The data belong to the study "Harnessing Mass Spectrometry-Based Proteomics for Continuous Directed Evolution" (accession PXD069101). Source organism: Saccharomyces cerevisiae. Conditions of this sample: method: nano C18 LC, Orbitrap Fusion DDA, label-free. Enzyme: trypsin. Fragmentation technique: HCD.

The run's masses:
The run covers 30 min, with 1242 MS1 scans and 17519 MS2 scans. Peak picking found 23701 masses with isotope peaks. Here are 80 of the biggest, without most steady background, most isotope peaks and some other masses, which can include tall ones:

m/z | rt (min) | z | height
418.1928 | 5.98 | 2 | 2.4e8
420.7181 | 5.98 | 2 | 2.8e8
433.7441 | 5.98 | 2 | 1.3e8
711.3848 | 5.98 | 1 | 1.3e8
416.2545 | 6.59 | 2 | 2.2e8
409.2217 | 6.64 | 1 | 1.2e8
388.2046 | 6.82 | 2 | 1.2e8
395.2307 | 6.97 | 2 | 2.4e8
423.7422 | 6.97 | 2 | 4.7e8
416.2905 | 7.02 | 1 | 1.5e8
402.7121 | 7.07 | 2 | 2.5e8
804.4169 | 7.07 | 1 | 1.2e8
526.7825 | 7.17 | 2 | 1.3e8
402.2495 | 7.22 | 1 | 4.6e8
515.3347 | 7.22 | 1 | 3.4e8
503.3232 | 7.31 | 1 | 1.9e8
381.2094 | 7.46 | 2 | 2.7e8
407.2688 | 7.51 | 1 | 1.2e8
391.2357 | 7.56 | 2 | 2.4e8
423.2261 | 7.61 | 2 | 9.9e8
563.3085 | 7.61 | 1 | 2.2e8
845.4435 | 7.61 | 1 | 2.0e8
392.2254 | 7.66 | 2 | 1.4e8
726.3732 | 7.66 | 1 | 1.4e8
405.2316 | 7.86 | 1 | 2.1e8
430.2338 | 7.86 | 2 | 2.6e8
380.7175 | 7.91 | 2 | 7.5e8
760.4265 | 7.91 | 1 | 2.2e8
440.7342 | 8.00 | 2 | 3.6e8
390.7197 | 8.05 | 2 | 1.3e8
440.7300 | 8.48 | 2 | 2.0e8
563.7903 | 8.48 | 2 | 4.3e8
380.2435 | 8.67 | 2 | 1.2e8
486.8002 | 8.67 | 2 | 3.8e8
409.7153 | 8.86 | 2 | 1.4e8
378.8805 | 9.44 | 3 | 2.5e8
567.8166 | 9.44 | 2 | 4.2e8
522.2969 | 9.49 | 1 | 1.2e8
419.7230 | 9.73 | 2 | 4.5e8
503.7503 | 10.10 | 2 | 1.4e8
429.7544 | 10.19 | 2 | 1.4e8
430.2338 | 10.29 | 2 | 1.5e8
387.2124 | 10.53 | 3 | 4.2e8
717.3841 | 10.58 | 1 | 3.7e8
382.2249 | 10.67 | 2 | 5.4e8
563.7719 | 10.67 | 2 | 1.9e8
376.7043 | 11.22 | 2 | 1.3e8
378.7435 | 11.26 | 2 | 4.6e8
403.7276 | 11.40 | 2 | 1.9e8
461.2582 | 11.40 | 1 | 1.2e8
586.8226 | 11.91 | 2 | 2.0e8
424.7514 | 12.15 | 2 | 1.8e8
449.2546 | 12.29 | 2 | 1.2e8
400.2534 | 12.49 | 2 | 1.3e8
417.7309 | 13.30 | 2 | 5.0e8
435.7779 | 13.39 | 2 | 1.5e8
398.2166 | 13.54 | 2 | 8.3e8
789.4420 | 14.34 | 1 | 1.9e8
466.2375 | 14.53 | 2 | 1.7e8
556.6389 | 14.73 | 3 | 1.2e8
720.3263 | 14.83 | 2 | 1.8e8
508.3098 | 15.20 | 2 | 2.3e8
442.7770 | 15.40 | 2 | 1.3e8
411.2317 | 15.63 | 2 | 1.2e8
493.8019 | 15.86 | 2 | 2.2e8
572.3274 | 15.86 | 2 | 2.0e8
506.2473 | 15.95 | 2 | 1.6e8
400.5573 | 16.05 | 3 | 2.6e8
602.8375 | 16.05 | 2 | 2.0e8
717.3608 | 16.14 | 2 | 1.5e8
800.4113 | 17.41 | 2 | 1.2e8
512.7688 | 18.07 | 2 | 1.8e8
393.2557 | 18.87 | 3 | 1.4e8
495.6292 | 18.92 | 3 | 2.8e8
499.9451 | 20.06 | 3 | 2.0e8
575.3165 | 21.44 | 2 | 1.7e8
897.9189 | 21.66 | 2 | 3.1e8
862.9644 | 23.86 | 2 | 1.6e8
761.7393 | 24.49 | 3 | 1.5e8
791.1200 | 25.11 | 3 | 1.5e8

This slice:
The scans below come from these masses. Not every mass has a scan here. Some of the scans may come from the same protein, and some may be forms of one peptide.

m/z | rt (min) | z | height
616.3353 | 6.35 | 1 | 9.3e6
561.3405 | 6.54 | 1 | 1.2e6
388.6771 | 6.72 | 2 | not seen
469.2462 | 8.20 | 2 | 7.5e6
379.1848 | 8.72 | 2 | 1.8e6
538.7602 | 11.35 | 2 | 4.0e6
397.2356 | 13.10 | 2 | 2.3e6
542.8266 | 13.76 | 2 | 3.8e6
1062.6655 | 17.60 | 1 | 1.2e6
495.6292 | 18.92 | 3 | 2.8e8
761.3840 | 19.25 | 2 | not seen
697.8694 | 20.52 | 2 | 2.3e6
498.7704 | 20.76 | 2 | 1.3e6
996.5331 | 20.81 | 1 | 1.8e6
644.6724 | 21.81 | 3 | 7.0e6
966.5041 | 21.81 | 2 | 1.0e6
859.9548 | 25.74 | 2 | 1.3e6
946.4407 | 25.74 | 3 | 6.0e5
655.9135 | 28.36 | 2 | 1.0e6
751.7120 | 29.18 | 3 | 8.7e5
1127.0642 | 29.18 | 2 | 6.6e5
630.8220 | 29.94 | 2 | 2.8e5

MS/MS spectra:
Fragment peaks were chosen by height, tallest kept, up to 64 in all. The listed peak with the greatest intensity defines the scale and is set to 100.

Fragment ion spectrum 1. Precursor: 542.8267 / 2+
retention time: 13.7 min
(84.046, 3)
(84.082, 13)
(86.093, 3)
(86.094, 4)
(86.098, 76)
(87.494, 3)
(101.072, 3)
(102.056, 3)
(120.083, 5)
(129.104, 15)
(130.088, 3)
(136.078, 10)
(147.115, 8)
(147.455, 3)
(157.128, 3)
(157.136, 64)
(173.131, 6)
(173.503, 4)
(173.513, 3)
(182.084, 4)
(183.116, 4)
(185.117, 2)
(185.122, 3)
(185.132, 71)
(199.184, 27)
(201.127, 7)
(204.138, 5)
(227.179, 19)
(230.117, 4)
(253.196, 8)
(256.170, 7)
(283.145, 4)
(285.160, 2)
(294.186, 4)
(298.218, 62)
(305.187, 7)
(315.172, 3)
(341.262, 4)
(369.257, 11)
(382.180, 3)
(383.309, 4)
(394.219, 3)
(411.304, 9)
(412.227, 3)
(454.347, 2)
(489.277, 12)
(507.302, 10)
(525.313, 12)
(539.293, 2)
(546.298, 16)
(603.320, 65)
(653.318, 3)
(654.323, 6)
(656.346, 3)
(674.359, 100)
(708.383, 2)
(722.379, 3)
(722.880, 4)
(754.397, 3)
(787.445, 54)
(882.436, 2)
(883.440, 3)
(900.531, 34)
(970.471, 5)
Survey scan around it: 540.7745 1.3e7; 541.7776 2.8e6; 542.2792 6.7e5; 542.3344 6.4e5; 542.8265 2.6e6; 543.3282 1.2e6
Top hit: AILLAGGPSTGK (firm, 99%)
Peak identities: [(674.36, "y8"), (86.10, "imm L/I"), (185.13, "b2"), (603.32, "y7"), (157.14, "a2"), (298.22, "b3"), (787.45, "y9"), (900.53, "y10"), (199.18, "int(IL-CO)"), (227.18, "int(IL)"), (546.30, "y6"), (129.10, "y1-H2O"), (84.08, "imm K-NH3"), (489.28, "y5"), (411.30, "b4"), (147.12, "y1"), (305.19, "y3"), (204.14, "y2"), (383.31, "a4"), (283.15, "int(AGGP)"), (656.35, "y8-H2O"), (130.09, "y1-NH3")]

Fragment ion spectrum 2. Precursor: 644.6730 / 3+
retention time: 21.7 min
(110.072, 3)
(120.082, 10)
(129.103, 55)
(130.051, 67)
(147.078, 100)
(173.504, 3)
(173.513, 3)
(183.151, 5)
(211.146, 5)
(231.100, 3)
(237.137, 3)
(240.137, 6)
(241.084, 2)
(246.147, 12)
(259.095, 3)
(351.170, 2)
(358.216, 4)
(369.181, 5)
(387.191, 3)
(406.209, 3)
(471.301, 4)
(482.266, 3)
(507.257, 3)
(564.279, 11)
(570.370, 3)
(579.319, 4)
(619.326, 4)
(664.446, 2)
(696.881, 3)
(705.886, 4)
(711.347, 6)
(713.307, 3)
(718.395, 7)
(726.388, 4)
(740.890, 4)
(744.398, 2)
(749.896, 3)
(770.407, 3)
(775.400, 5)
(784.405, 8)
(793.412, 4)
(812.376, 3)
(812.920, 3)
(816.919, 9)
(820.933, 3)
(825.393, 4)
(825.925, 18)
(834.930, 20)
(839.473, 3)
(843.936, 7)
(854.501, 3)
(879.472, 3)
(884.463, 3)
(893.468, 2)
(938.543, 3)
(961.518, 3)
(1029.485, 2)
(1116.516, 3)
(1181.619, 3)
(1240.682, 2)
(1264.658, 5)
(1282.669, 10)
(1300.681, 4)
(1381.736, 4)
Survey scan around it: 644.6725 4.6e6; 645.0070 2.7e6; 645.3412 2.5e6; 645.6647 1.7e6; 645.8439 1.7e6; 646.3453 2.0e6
Top hit: EEKPLFLVFHGGSGSTVQ (good, 90%)
Peak identities: [(147.08, "y1"), (130.05, "y1-NH3"), (834.93, "b16-H2O++"), (246.15, "y2"), (120.08, "imm F"), (784.41, "b15-H2O++"), (843.94, "b16++"), (369.18, "b3-H2O"), (183.15, "int(PL-CO)"), (211.15, "int(PL)"), (358.22, "int(PLF)"), (740.89, "b14-H2O++"), (471.30, "int(PLFL)"), (793.41, "b15++"), (579.32, "b5-H2O"), (726.39, "b6-H2O"), (231.10, "a2"), (259.10, "b2"), (110.07, "imm H"), (884.46, "b17-H2O++"), (749.90, "b14++"), (570.37, "int(PLFLV)"), (839.47, "b7-H2O"), (387.19, "b3"), (938.54, "b8-H2O"), (744.40, "b6"), (1240.68, "b10"), (241.08, "b2-H2O"), (893.47, "b17++")]

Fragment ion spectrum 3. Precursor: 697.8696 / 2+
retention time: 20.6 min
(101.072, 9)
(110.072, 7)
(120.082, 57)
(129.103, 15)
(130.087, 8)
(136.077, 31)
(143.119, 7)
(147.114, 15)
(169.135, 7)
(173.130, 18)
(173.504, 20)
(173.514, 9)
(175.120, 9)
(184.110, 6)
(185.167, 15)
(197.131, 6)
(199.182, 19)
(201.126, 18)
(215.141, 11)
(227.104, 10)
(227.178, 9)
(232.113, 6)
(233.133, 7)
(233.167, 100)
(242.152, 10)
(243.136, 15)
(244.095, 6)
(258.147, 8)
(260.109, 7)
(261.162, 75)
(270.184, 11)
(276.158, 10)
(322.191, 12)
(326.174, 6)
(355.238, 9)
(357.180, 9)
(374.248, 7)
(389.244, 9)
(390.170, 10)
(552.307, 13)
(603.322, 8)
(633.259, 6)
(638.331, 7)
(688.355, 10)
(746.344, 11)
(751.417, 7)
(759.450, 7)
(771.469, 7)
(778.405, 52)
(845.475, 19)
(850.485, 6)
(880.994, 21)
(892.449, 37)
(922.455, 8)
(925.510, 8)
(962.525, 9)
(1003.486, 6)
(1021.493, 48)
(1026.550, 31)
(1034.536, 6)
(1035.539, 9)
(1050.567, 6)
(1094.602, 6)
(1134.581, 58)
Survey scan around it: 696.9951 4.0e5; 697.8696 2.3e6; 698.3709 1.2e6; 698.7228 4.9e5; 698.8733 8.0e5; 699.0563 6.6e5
Top hit: FLIENPEYIEK (firm, 99%)
Peak identities: [(233.17, "a2"), (261.16, "b2"), (1134.58, "y9"), (120.08, "imm F"), (778.41, "y6"), (1021.49, "y8"), (892.45, "y7"), (136.08, "imm Y"), (199.18, "int(LI-CO)"), (243.14, "int(IE)"), (147.11, "y1"), (129.10, "y1-H2O"), (552.31, "y4"), (215.14, "int(IE-CO)"), (390.17, "int(PEY)"), (276.16, "y2"), (227.10, "int(PE)"), (227.18, "int(LI)"), (357.18, "int(IEN)"), (389.24, "y3"), (130.09, "y1-NH3"), (258.15, "y2-H2O"), (374.25, "b3"), (1003.49, "y8-H2O"), (244.10, "int(EN)")]

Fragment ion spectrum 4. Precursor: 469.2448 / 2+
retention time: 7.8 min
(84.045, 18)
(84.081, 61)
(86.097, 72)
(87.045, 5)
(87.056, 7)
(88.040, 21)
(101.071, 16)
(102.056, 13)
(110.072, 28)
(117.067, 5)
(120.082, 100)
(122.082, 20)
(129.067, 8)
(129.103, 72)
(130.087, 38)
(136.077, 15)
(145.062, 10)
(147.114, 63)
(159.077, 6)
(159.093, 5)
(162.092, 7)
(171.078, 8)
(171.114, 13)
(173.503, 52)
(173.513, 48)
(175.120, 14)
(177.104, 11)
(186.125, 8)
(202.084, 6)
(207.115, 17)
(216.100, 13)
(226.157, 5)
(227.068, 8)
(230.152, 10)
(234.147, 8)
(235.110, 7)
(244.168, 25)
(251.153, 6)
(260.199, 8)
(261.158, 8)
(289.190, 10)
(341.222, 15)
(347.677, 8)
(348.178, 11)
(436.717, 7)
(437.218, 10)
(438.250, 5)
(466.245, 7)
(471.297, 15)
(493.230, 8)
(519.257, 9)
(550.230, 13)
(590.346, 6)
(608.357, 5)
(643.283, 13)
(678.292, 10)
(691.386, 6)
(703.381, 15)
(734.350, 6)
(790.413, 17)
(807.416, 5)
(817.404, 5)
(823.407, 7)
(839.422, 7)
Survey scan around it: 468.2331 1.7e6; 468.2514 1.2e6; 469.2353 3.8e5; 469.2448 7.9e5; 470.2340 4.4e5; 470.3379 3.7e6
Top hit: FSSNNVAAK (firm, 99%)
Peak identities: [(120.08, "imm F"), (129.10, "y1-H2O"), (147.11, "y1"), (84.08, "imm K-NH3"), (130.09, "y1-NH3"), (790.41, "y8"), (207.12, "a2"), (703.38, "y7"), (550.23, "b5"), (289.19, "y3"), (87.06, "imm N"), (235.11, "b2")]

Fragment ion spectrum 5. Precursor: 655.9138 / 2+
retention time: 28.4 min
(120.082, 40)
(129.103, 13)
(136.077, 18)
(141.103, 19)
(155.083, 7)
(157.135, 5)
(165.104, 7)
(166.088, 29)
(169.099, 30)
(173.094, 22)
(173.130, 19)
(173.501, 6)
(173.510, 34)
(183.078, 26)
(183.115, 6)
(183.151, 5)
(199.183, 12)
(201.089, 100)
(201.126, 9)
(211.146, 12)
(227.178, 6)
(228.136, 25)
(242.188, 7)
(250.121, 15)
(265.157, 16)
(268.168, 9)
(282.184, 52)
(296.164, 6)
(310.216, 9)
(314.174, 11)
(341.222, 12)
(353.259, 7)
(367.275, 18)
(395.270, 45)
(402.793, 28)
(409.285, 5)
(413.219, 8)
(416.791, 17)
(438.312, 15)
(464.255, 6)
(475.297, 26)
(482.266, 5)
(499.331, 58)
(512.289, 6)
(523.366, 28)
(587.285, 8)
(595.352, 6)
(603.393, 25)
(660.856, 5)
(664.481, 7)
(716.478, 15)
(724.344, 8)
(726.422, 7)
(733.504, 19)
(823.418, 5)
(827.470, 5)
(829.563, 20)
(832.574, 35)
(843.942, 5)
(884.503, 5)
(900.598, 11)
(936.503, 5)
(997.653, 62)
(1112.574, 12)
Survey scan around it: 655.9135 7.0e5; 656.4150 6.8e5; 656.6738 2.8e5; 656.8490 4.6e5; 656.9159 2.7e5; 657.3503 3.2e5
Top hit: EAIPALIKPIVF (firm, 99%)
Peak identities: [(201.09, "b2"), (997.65, "y9"), (499.33, "y9++"), (282.18, "int(AIP)"), (395.27, "int(IPAL)"), (120.08, "imm F"), (169.10, "int(PA)"), (166.09, "y1"), (523.37, "int(PALIK)"), (475.30, "y4"), (183.08, "b2-H2O"), (603.39, "y5"), (173.09, "a2"), (829.56, "y7"), (141.10, "int(PA-CO)"), (265.16, "y2"), (438.31, "int(KPIV)"), (716.48, "y6"), (211.15, "int(IP)"), (199.18, "int(LI-CO)"), (314.17, "b3"), (900.60, "y8"), (310.22, "int(PIV)"), (242.19, "int(IK)"), (464.26, "b5-H2O"), (296.16, "b3-H2O"), (227.18, "int(LI)"), (595.35, "b6"), (482.27, "b5"), (183.15, "int(IP-CO)")]

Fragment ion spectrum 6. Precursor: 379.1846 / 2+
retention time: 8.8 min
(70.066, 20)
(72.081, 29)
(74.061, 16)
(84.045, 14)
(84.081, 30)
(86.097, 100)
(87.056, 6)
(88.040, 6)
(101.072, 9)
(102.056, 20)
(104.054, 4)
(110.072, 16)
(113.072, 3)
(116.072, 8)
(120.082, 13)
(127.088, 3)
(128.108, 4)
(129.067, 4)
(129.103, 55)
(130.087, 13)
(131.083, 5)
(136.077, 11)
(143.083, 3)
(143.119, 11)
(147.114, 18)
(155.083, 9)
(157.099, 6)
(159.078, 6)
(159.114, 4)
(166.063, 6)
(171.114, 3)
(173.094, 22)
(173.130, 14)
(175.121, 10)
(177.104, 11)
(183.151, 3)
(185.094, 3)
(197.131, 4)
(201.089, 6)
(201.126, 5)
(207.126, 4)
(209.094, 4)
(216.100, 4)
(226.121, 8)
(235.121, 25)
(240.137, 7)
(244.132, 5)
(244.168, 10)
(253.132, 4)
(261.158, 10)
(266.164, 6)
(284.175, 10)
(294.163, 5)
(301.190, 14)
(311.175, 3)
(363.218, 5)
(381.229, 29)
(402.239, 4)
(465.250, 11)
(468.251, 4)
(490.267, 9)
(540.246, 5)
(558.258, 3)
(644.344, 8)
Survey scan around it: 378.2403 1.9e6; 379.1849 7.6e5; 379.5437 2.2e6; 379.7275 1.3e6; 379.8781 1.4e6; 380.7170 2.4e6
Top hit: GTMSSFK (fair, 80%)
Peak identities: [(129.10, "y1-H2O"), (84.08, "imm K-NH3"), (147.11, "y1"), (74.06, "imm T"), (120.08, "imm F"), (130.09, "y1-NH3"), (159.08, "b2"), (131.08, "a2"), (104.05, "imm M"), (468.25, "y4")]

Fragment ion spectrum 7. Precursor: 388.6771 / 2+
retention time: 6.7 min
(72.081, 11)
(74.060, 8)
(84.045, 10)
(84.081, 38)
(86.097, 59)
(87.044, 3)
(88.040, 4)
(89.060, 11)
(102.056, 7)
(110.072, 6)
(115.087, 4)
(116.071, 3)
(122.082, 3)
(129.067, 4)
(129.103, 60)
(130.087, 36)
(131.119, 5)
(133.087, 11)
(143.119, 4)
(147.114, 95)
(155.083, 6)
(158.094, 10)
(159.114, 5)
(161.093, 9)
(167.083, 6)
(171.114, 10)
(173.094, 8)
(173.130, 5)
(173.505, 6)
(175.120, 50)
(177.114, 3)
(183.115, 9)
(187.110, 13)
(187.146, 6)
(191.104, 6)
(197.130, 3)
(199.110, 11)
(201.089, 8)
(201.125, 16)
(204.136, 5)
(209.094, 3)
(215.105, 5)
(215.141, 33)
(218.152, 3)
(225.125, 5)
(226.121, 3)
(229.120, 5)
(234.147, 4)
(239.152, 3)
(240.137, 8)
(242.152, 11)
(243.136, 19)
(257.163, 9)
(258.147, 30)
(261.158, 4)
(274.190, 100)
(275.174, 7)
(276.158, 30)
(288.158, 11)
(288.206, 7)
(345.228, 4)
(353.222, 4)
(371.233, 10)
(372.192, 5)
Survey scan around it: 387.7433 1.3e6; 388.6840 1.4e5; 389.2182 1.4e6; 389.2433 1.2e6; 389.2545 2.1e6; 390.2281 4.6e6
Top hit: not identified

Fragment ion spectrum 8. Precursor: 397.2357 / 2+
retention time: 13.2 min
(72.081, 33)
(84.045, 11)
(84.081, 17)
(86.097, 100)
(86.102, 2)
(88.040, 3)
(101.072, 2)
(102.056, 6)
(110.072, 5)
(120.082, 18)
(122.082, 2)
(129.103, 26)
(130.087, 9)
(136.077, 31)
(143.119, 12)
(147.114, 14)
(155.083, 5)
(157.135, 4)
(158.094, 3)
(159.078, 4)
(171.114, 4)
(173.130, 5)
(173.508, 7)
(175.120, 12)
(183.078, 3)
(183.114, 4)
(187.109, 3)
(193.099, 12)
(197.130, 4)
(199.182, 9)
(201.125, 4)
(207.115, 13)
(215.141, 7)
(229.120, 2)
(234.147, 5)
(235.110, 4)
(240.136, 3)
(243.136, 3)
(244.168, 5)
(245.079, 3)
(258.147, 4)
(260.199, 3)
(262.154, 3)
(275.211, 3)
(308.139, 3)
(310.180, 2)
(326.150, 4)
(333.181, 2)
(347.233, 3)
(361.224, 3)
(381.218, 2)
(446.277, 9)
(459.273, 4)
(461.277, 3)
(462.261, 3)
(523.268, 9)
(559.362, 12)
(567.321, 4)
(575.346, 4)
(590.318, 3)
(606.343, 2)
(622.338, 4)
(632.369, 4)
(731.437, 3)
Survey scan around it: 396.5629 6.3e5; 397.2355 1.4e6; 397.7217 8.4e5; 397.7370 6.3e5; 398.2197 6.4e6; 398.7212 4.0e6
Top hit: unidentified

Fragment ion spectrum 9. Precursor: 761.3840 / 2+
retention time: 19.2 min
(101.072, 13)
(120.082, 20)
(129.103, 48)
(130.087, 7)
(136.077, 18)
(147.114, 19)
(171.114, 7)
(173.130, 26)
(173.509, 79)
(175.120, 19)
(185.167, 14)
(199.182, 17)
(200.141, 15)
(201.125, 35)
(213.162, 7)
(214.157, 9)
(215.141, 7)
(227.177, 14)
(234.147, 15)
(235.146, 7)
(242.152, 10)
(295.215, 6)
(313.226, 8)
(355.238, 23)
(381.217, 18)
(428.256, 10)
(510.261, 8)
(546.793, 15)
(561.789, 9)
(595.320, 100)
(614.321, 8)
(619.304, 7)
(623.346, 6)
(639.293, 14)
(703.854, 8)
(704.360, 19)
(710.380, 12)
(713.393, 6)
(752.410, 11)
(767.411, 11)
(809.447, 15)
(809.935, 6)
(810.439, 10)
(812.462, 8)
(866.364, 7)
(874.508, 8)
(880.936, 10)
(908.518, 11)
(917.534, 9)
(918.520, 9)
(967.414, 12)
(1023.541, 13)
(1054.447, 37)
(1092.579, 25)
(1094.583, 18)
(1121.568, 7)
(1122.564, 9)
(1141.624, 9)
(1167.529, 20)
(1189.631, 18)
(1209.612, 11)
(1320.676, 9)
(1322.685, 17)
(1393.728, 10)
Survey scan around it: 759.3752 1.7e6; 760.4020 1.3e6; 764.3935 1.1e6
Top hit: LLQISTDCDSDALK (good, 90%)
Peak identities: [(129.10, "y1-H2O"), (1054.45, "y10"), (355.24, "b3"), (1167.53, "y11"), (147.11, "y1"), (199.18, "a2"), (227.18, "b2"), (639.29, "y12-H2O++"), (101.07, "imm Q"), (967.41, "y9"), (428.26, "y4-H2O"), (313.23, "y3-H2O"), (866.36, "y8"), (130.09, "y1-NH3")]

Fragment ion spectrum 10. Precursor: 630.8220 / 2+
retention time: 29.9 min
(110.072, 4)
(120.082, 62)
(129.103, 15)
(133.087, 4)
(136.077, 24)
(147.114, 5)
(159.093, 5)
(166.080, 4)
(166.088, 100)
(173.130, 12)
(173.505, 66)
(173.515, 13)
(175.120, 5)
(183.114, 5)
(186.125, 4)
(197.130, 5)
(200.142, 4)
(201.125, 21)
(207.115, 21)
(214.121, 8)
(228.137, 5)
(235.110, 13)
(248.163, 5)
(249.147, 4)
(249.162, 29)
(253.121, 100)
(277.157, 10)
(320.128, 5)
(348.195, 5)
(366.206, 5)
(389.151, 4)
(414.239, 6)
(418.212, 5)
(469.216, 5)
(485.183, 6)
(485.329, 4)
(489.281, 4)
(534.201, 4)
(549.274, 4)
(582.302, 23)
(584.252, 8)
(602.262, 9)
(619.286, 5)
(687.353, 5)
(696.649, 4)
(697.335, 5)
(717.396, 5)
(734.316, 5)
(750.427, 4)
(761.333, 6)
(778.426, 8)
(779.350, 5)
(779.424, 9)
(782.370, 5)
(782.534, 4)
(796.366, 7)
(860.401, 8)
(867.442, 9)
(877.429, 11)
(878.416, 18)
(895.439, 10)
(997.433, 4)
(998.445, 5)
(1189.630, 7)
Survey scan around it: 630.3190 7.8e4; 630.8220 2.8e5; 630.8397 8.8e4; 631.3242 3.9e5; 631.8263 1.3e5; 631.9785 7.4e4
Top hit: YLSNGFGGVLSF (good, 85%)
Peak identities: [(253.12, "y2"), (166.09, "y1"), (120.08, "imm F"), (249.16, "a2"), (136.08, "imm Y"), (201.13, "int(LS)"), (878.42, "b9-NH3"), (235.11, "y2-H2O"), (173.13, "int(LS-CO)"), (877.43, "b9-H2O"), (277.16, "b2"), (895.44, "b9"), (867.44, "a9"), (214.12, "int(GGV)"), (796.37, "b8"), (779.35, "b8-NH3"), (348.20, "y3-H2O"), (366.21, "y3"), (183.11, "int(LS-H2O)")]

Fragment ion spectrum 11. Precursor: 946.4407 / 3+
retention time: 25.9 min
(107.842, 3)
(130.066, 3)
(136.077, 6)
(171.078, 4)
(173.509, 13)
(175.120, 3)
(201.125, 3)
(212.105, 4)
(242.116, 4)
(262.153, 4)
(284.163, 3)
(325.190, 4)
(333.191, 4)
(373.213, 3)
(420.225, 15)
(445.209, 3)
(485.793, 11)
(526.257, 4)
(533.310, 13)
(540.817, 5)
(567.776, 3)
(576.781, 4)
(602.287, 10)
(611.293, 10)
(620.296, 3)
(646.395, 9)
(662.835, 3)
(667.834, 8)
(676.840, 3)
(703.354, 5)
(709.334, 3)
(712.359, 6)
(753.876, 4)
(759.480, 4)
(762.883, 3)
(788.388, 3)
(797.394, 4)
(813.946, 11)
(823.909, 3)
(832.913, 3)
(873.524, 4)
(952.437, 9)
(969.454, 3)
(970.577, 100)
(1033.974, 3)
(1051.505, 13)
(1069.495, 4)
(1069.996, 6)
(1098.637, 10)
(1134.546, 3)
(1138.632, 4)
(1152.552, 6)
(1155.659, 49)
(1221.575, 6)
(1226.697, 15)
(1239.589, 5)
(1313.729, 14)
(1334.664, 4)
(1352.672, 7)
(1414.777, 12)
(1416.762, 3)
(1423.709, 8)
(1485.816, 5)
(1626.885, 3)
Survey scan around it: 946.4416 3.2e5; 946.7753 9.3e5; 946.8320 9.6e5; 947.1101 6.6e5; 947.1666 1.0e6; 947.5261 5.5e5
Top hit: FPQFSQPAEGYHGTIYNEAYGNLAY (tentative, 45%)
Peak identities: [(136.08, "imm Y"), (1070.00, "b19++ isotope"), (1069.50, "b19++"), (1033.97, "b18++"), (969.45, "b17++")]

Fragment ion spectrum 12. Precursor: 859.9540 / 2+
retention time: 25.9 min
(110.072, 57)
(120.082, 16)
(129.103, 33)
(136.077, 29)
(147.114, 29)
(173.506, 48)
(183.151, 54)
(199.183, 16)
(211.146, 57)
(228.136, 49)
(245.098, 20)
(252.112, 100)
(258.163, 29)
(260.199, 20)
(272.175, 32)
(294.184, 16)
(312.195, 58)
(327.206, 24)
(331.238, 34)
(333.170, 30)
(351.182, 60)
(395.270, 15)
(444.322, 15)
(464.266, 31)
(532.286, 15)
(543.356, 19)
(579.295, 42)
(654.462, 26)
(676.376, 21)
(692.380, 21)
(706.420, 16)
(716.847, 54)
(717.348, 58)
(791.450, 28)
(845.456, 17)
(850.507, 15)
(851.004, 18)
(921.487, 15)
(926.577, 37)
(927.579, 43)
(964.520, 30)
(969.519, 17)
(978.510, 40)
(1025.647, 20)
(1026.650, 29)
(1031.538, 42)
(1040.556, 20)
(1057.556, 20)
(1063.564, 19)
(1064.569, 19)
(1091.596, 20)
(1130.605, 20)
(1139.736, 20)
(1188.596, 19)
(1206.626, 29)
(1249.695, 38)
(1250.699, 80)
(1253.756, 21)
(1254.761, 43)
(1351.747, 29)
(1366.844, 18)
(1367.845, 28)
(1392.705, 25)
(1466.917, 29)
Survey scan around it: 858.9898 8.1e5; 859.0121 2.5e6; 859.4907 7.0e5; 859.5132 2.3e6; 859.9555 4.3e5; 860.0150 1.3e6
Top hit: LNVWDLGGQTSIRPY (good, 90%)
Peak identities: [(228.14, "b2"), (978.51, "y9"), (136.08, "imm Y"), (1206.63, "y11"), (1392.71, "y12"), (327.21, "b3"), (1091.60, "y10"), (921.49, "y8")]

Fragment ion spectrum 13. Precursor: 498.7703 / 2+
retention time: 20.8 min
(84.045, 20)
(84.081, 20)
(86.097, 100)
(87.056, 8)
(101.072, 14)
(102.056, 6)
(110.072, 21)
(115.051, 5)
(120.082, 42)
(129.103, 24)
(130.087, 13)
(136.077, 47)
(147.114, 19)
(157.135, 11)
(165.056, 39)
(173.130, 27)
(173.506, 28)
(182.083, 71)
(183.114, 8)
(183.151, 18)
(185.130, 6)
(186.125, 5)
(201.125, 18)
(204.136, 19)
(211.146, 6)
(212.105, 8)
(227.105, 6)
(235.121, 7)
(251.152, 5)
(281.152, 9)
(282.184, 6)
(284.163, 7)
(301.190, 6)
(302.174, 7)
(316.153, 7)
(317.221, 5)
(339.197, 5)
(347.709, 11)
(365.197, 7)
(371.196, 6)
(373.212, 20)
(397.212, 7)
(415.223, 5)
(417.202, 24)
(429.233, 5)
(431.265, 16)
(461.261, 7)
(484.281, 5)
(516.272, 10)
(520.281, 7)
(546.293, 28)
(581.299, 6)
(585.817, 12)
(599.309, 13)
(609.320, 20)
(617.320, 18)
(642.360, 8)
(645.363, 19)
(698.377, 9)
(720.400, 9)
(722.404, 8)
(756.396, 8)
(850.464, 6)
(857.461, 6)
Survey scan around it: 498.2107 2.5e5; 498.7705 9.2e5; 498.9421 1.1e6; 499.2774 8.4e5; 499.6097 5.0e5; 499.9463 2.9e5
Top hit: TVTSLDVVY (firm, 99%)
Peak identities: [(86.10, "imm L/I"), (182.08, "y1"), (136.08, "imm Y"), (173.13, "a2"), (417.20, "int(TSLD)"), (617.32, "b6"), (201.13, "b2"), (599.31, "b6-H2O"), (281.15, "y2"), (698.38, "b7-H2O"), (183.11, "b2-H2O"), (316.15, "int(SLD)"), (302.17, "b3"), (284.16, "b3-H2O"), (371.20, "b4-H2O"), (484.28, "b5-H2O"), (415.22, "int(SLDV)")]

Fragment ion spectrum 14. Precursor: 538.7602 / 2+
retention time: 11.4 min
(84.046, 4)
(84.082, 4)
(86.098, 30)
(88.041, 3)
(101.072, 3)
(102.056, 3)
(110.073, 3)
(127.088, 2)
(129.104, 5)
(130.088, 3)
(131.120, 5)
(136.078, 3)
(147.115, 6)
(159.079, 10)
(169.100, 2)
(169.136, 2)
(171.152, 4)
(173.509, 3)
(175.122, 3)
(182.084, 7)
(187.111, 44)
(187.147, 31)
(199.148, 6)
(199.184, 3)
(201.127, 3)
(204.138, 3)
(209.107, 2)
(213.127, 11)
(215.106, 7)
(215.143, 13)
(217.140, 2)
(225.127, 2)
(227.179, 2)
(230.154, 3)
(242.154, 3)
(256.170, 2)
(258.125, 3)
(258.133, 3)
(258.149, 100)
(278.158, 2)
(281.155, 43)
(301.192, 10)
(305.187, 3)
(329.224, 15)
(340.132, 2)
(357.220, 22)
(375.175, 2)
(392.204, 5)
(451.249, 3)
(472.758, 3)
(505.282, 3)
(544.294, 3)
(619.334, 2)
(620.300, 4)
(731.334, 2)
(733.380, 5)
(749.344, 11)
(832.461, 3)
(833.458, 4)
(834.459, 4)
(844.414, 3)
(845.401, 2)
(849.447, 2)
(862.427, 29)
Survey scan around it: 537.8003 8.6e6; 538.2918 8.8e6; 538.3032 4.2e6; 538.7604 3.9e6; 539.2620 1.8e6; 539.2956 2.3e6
Top hit: DVENNLNMK (firm, 99%)
Peak identities: [(187.11, "a2"), (86.10, "imm L/I"), (862.43, "y7"), (215.11, "b2"), (147.12, "y1"), (733.38, "y6"), (392.20, "y3"), (129.10, "y1-H2O"), (84.08, "imm K-NH3"), (84.05, "imm E-H2O"), (844.41, "y7-H2O"), (88.04, "a1"), (130.09, "y1-NH3"), (102.06, "imm E"), (619.33, "y5"), (278.16, "y2"), (845.40, "y7-NH3"), (375.18, "y3-NH3")]

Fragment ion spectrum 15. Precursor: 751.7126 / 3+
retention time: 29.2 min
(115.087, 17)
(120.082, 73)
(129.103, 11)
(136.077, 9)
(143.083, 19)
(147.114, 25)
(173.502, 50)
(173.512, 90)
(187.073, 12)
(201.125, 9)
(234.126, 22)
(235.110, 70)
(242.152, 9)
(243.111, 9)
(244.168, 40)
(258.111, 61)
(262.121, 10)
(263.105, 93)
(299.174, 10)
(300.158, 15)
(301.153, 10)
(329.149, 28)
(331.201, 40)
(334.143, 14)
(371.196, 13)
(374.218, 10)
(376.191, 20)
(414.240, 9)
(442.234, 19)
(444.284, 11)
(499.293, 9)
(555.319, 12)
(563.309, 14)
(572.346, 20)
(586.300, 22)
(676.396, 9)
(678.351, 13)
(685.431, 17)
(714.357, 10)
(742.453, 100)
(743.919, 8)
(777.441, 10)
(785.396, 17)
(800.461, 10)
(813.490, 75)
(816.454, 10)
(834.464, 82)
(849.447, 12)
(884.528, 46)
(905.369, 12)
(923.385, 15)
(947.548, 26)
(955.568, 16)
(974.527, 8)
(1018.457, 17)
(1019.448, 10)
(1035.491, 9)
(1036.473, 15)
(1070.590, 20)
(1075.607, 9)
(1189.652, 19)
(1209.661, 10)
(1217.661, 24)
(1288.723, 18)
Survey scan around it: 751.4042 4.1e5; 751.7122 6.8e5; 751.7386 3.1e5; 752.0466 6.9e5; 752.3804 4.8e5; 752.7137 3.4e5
Top hit: DFLGDSNSSIFDAAAGIQLSPK (firm, 99%)
Peak identities: [(742.45, "y7"), (263.11, "b2"), (813.49, "y8"), (120.08, "imm F"), (235.11, "a2"), (258.11, "int(DAA)"), (884.53, "y9"), (244.17, "y2"), (331.20, "y3"), (329.15, "int(DAAA)"), (147.11, "y1"), (1217.66, "y12"), (572.35, "y5"), (376.19, "b3"), (1070.59, "y11"), (143.08, "int(AA)"), (685.43, "y6"), (1018.46, "b10-H2O"), (115.09, "int(AA-CO)"), (955.57, "y10"), (1036.47, "b10"), (923.39, "b9"), (334.14, "int(FDA)"), (905.37, "b9-H2O"), (187.07, "int(DA)"), (555.32, "y5-NH3"), (444.28, "y4"), (129.10, "y1-H2O"), (299.17, "int(GIQ)"), (1019.45, "b10-NH3"), (201.13, "int(SI)"), (242.15, "int(IQ)")]

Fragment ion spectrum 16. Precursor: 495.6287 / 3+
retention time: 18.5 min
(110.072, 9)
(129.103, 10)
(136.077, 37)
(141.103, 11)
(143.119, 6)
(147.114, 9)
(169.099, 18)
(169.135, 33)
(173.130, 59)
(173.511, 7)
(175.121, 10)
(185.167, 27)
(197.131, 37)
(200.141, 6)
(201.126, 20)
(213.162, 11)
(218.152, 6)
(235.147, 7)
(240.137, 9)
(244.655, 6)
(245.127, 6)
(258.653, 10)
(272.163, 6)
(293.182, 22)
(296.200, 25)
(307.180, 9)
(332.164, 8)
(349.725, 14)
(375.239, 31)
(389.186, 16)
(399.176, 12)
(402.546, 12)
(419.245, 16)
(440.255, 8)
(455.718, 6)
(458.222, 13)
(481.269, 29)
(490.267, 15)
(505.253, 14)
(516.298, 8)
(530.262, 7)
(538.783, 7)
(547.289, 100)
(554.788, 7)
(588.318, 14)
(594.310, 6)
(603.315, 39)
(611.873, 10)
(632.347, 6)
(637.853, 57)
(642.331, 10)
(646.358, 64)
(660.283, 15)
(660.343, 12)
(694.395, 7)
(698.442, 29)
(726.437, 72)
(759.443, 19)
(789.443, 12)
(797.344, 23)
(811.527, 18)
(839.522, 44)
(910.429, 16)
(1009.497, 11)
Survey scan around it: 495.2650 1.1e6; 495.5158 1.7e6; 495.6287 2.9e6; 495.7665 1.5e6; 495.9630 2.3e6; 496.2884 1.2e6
Top hit: unknown

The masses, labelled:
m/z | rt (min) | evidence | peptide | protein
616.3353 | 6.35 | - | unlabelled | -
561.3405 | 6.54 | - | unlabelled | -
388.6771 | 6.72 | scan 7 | unlabelled | -
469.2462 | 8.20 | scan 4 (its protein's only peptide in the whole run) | FSSNNVAAK | KIN1 (rests on one peptide)
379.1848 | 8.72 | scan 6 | GTMSSFK (uncertain) | APE2, if the peptide is right
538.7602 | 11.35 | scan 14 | DVENNLNMK | HIS4
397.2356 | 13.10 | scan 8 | unlabelled | -
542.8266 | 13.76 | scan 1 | AILLAGGPSTGK | RVB1
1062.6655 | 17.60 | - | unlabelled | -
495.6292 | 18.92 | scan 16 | unlabelled | -
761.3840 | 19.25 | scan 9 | LLQISTDCDSDALK | HIS4
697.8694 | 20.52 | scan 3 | FLIENPEYIEK | TPS3
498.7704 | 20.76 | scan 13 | TVTSLDVVY | HHF1
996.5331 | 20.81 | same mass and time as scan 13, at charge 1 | TVTSLDVVY | HHF1
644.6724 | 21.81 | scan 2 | EEKPLFLVFHGGSGSTVQ | FBA1
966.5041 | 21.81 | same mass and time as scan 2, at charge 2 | EEKPLFLVFHGGSGSTVQ | FBA1
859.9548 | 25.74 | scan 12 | LNVWDLGGQTSIRPY | ARL1
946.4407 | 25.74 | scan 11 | FPQFSQPAEGYHGTIYNEAYGNLAY (only a guess) | MET17, if the peptide is right
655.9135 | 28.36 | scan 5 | EAIPALIKPIVF | APE2
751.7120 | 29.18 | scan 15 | DFLGDSNSSIFDAAAGIQLSPK | TDH2
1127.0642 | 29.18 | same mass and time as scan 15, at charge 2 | DFLGDSNSSIFDAAAGIQLSPK | TDH2
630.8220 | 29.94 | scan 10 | YLSNGFGGVLSF | MET17

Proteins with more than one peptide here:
- Scans 9 and 14: 2 peptides of Histidine biosynthesis trifunctional protein (HIS4, P00815). These scans cover residues 206-219 and 319-327 of its 799 residues.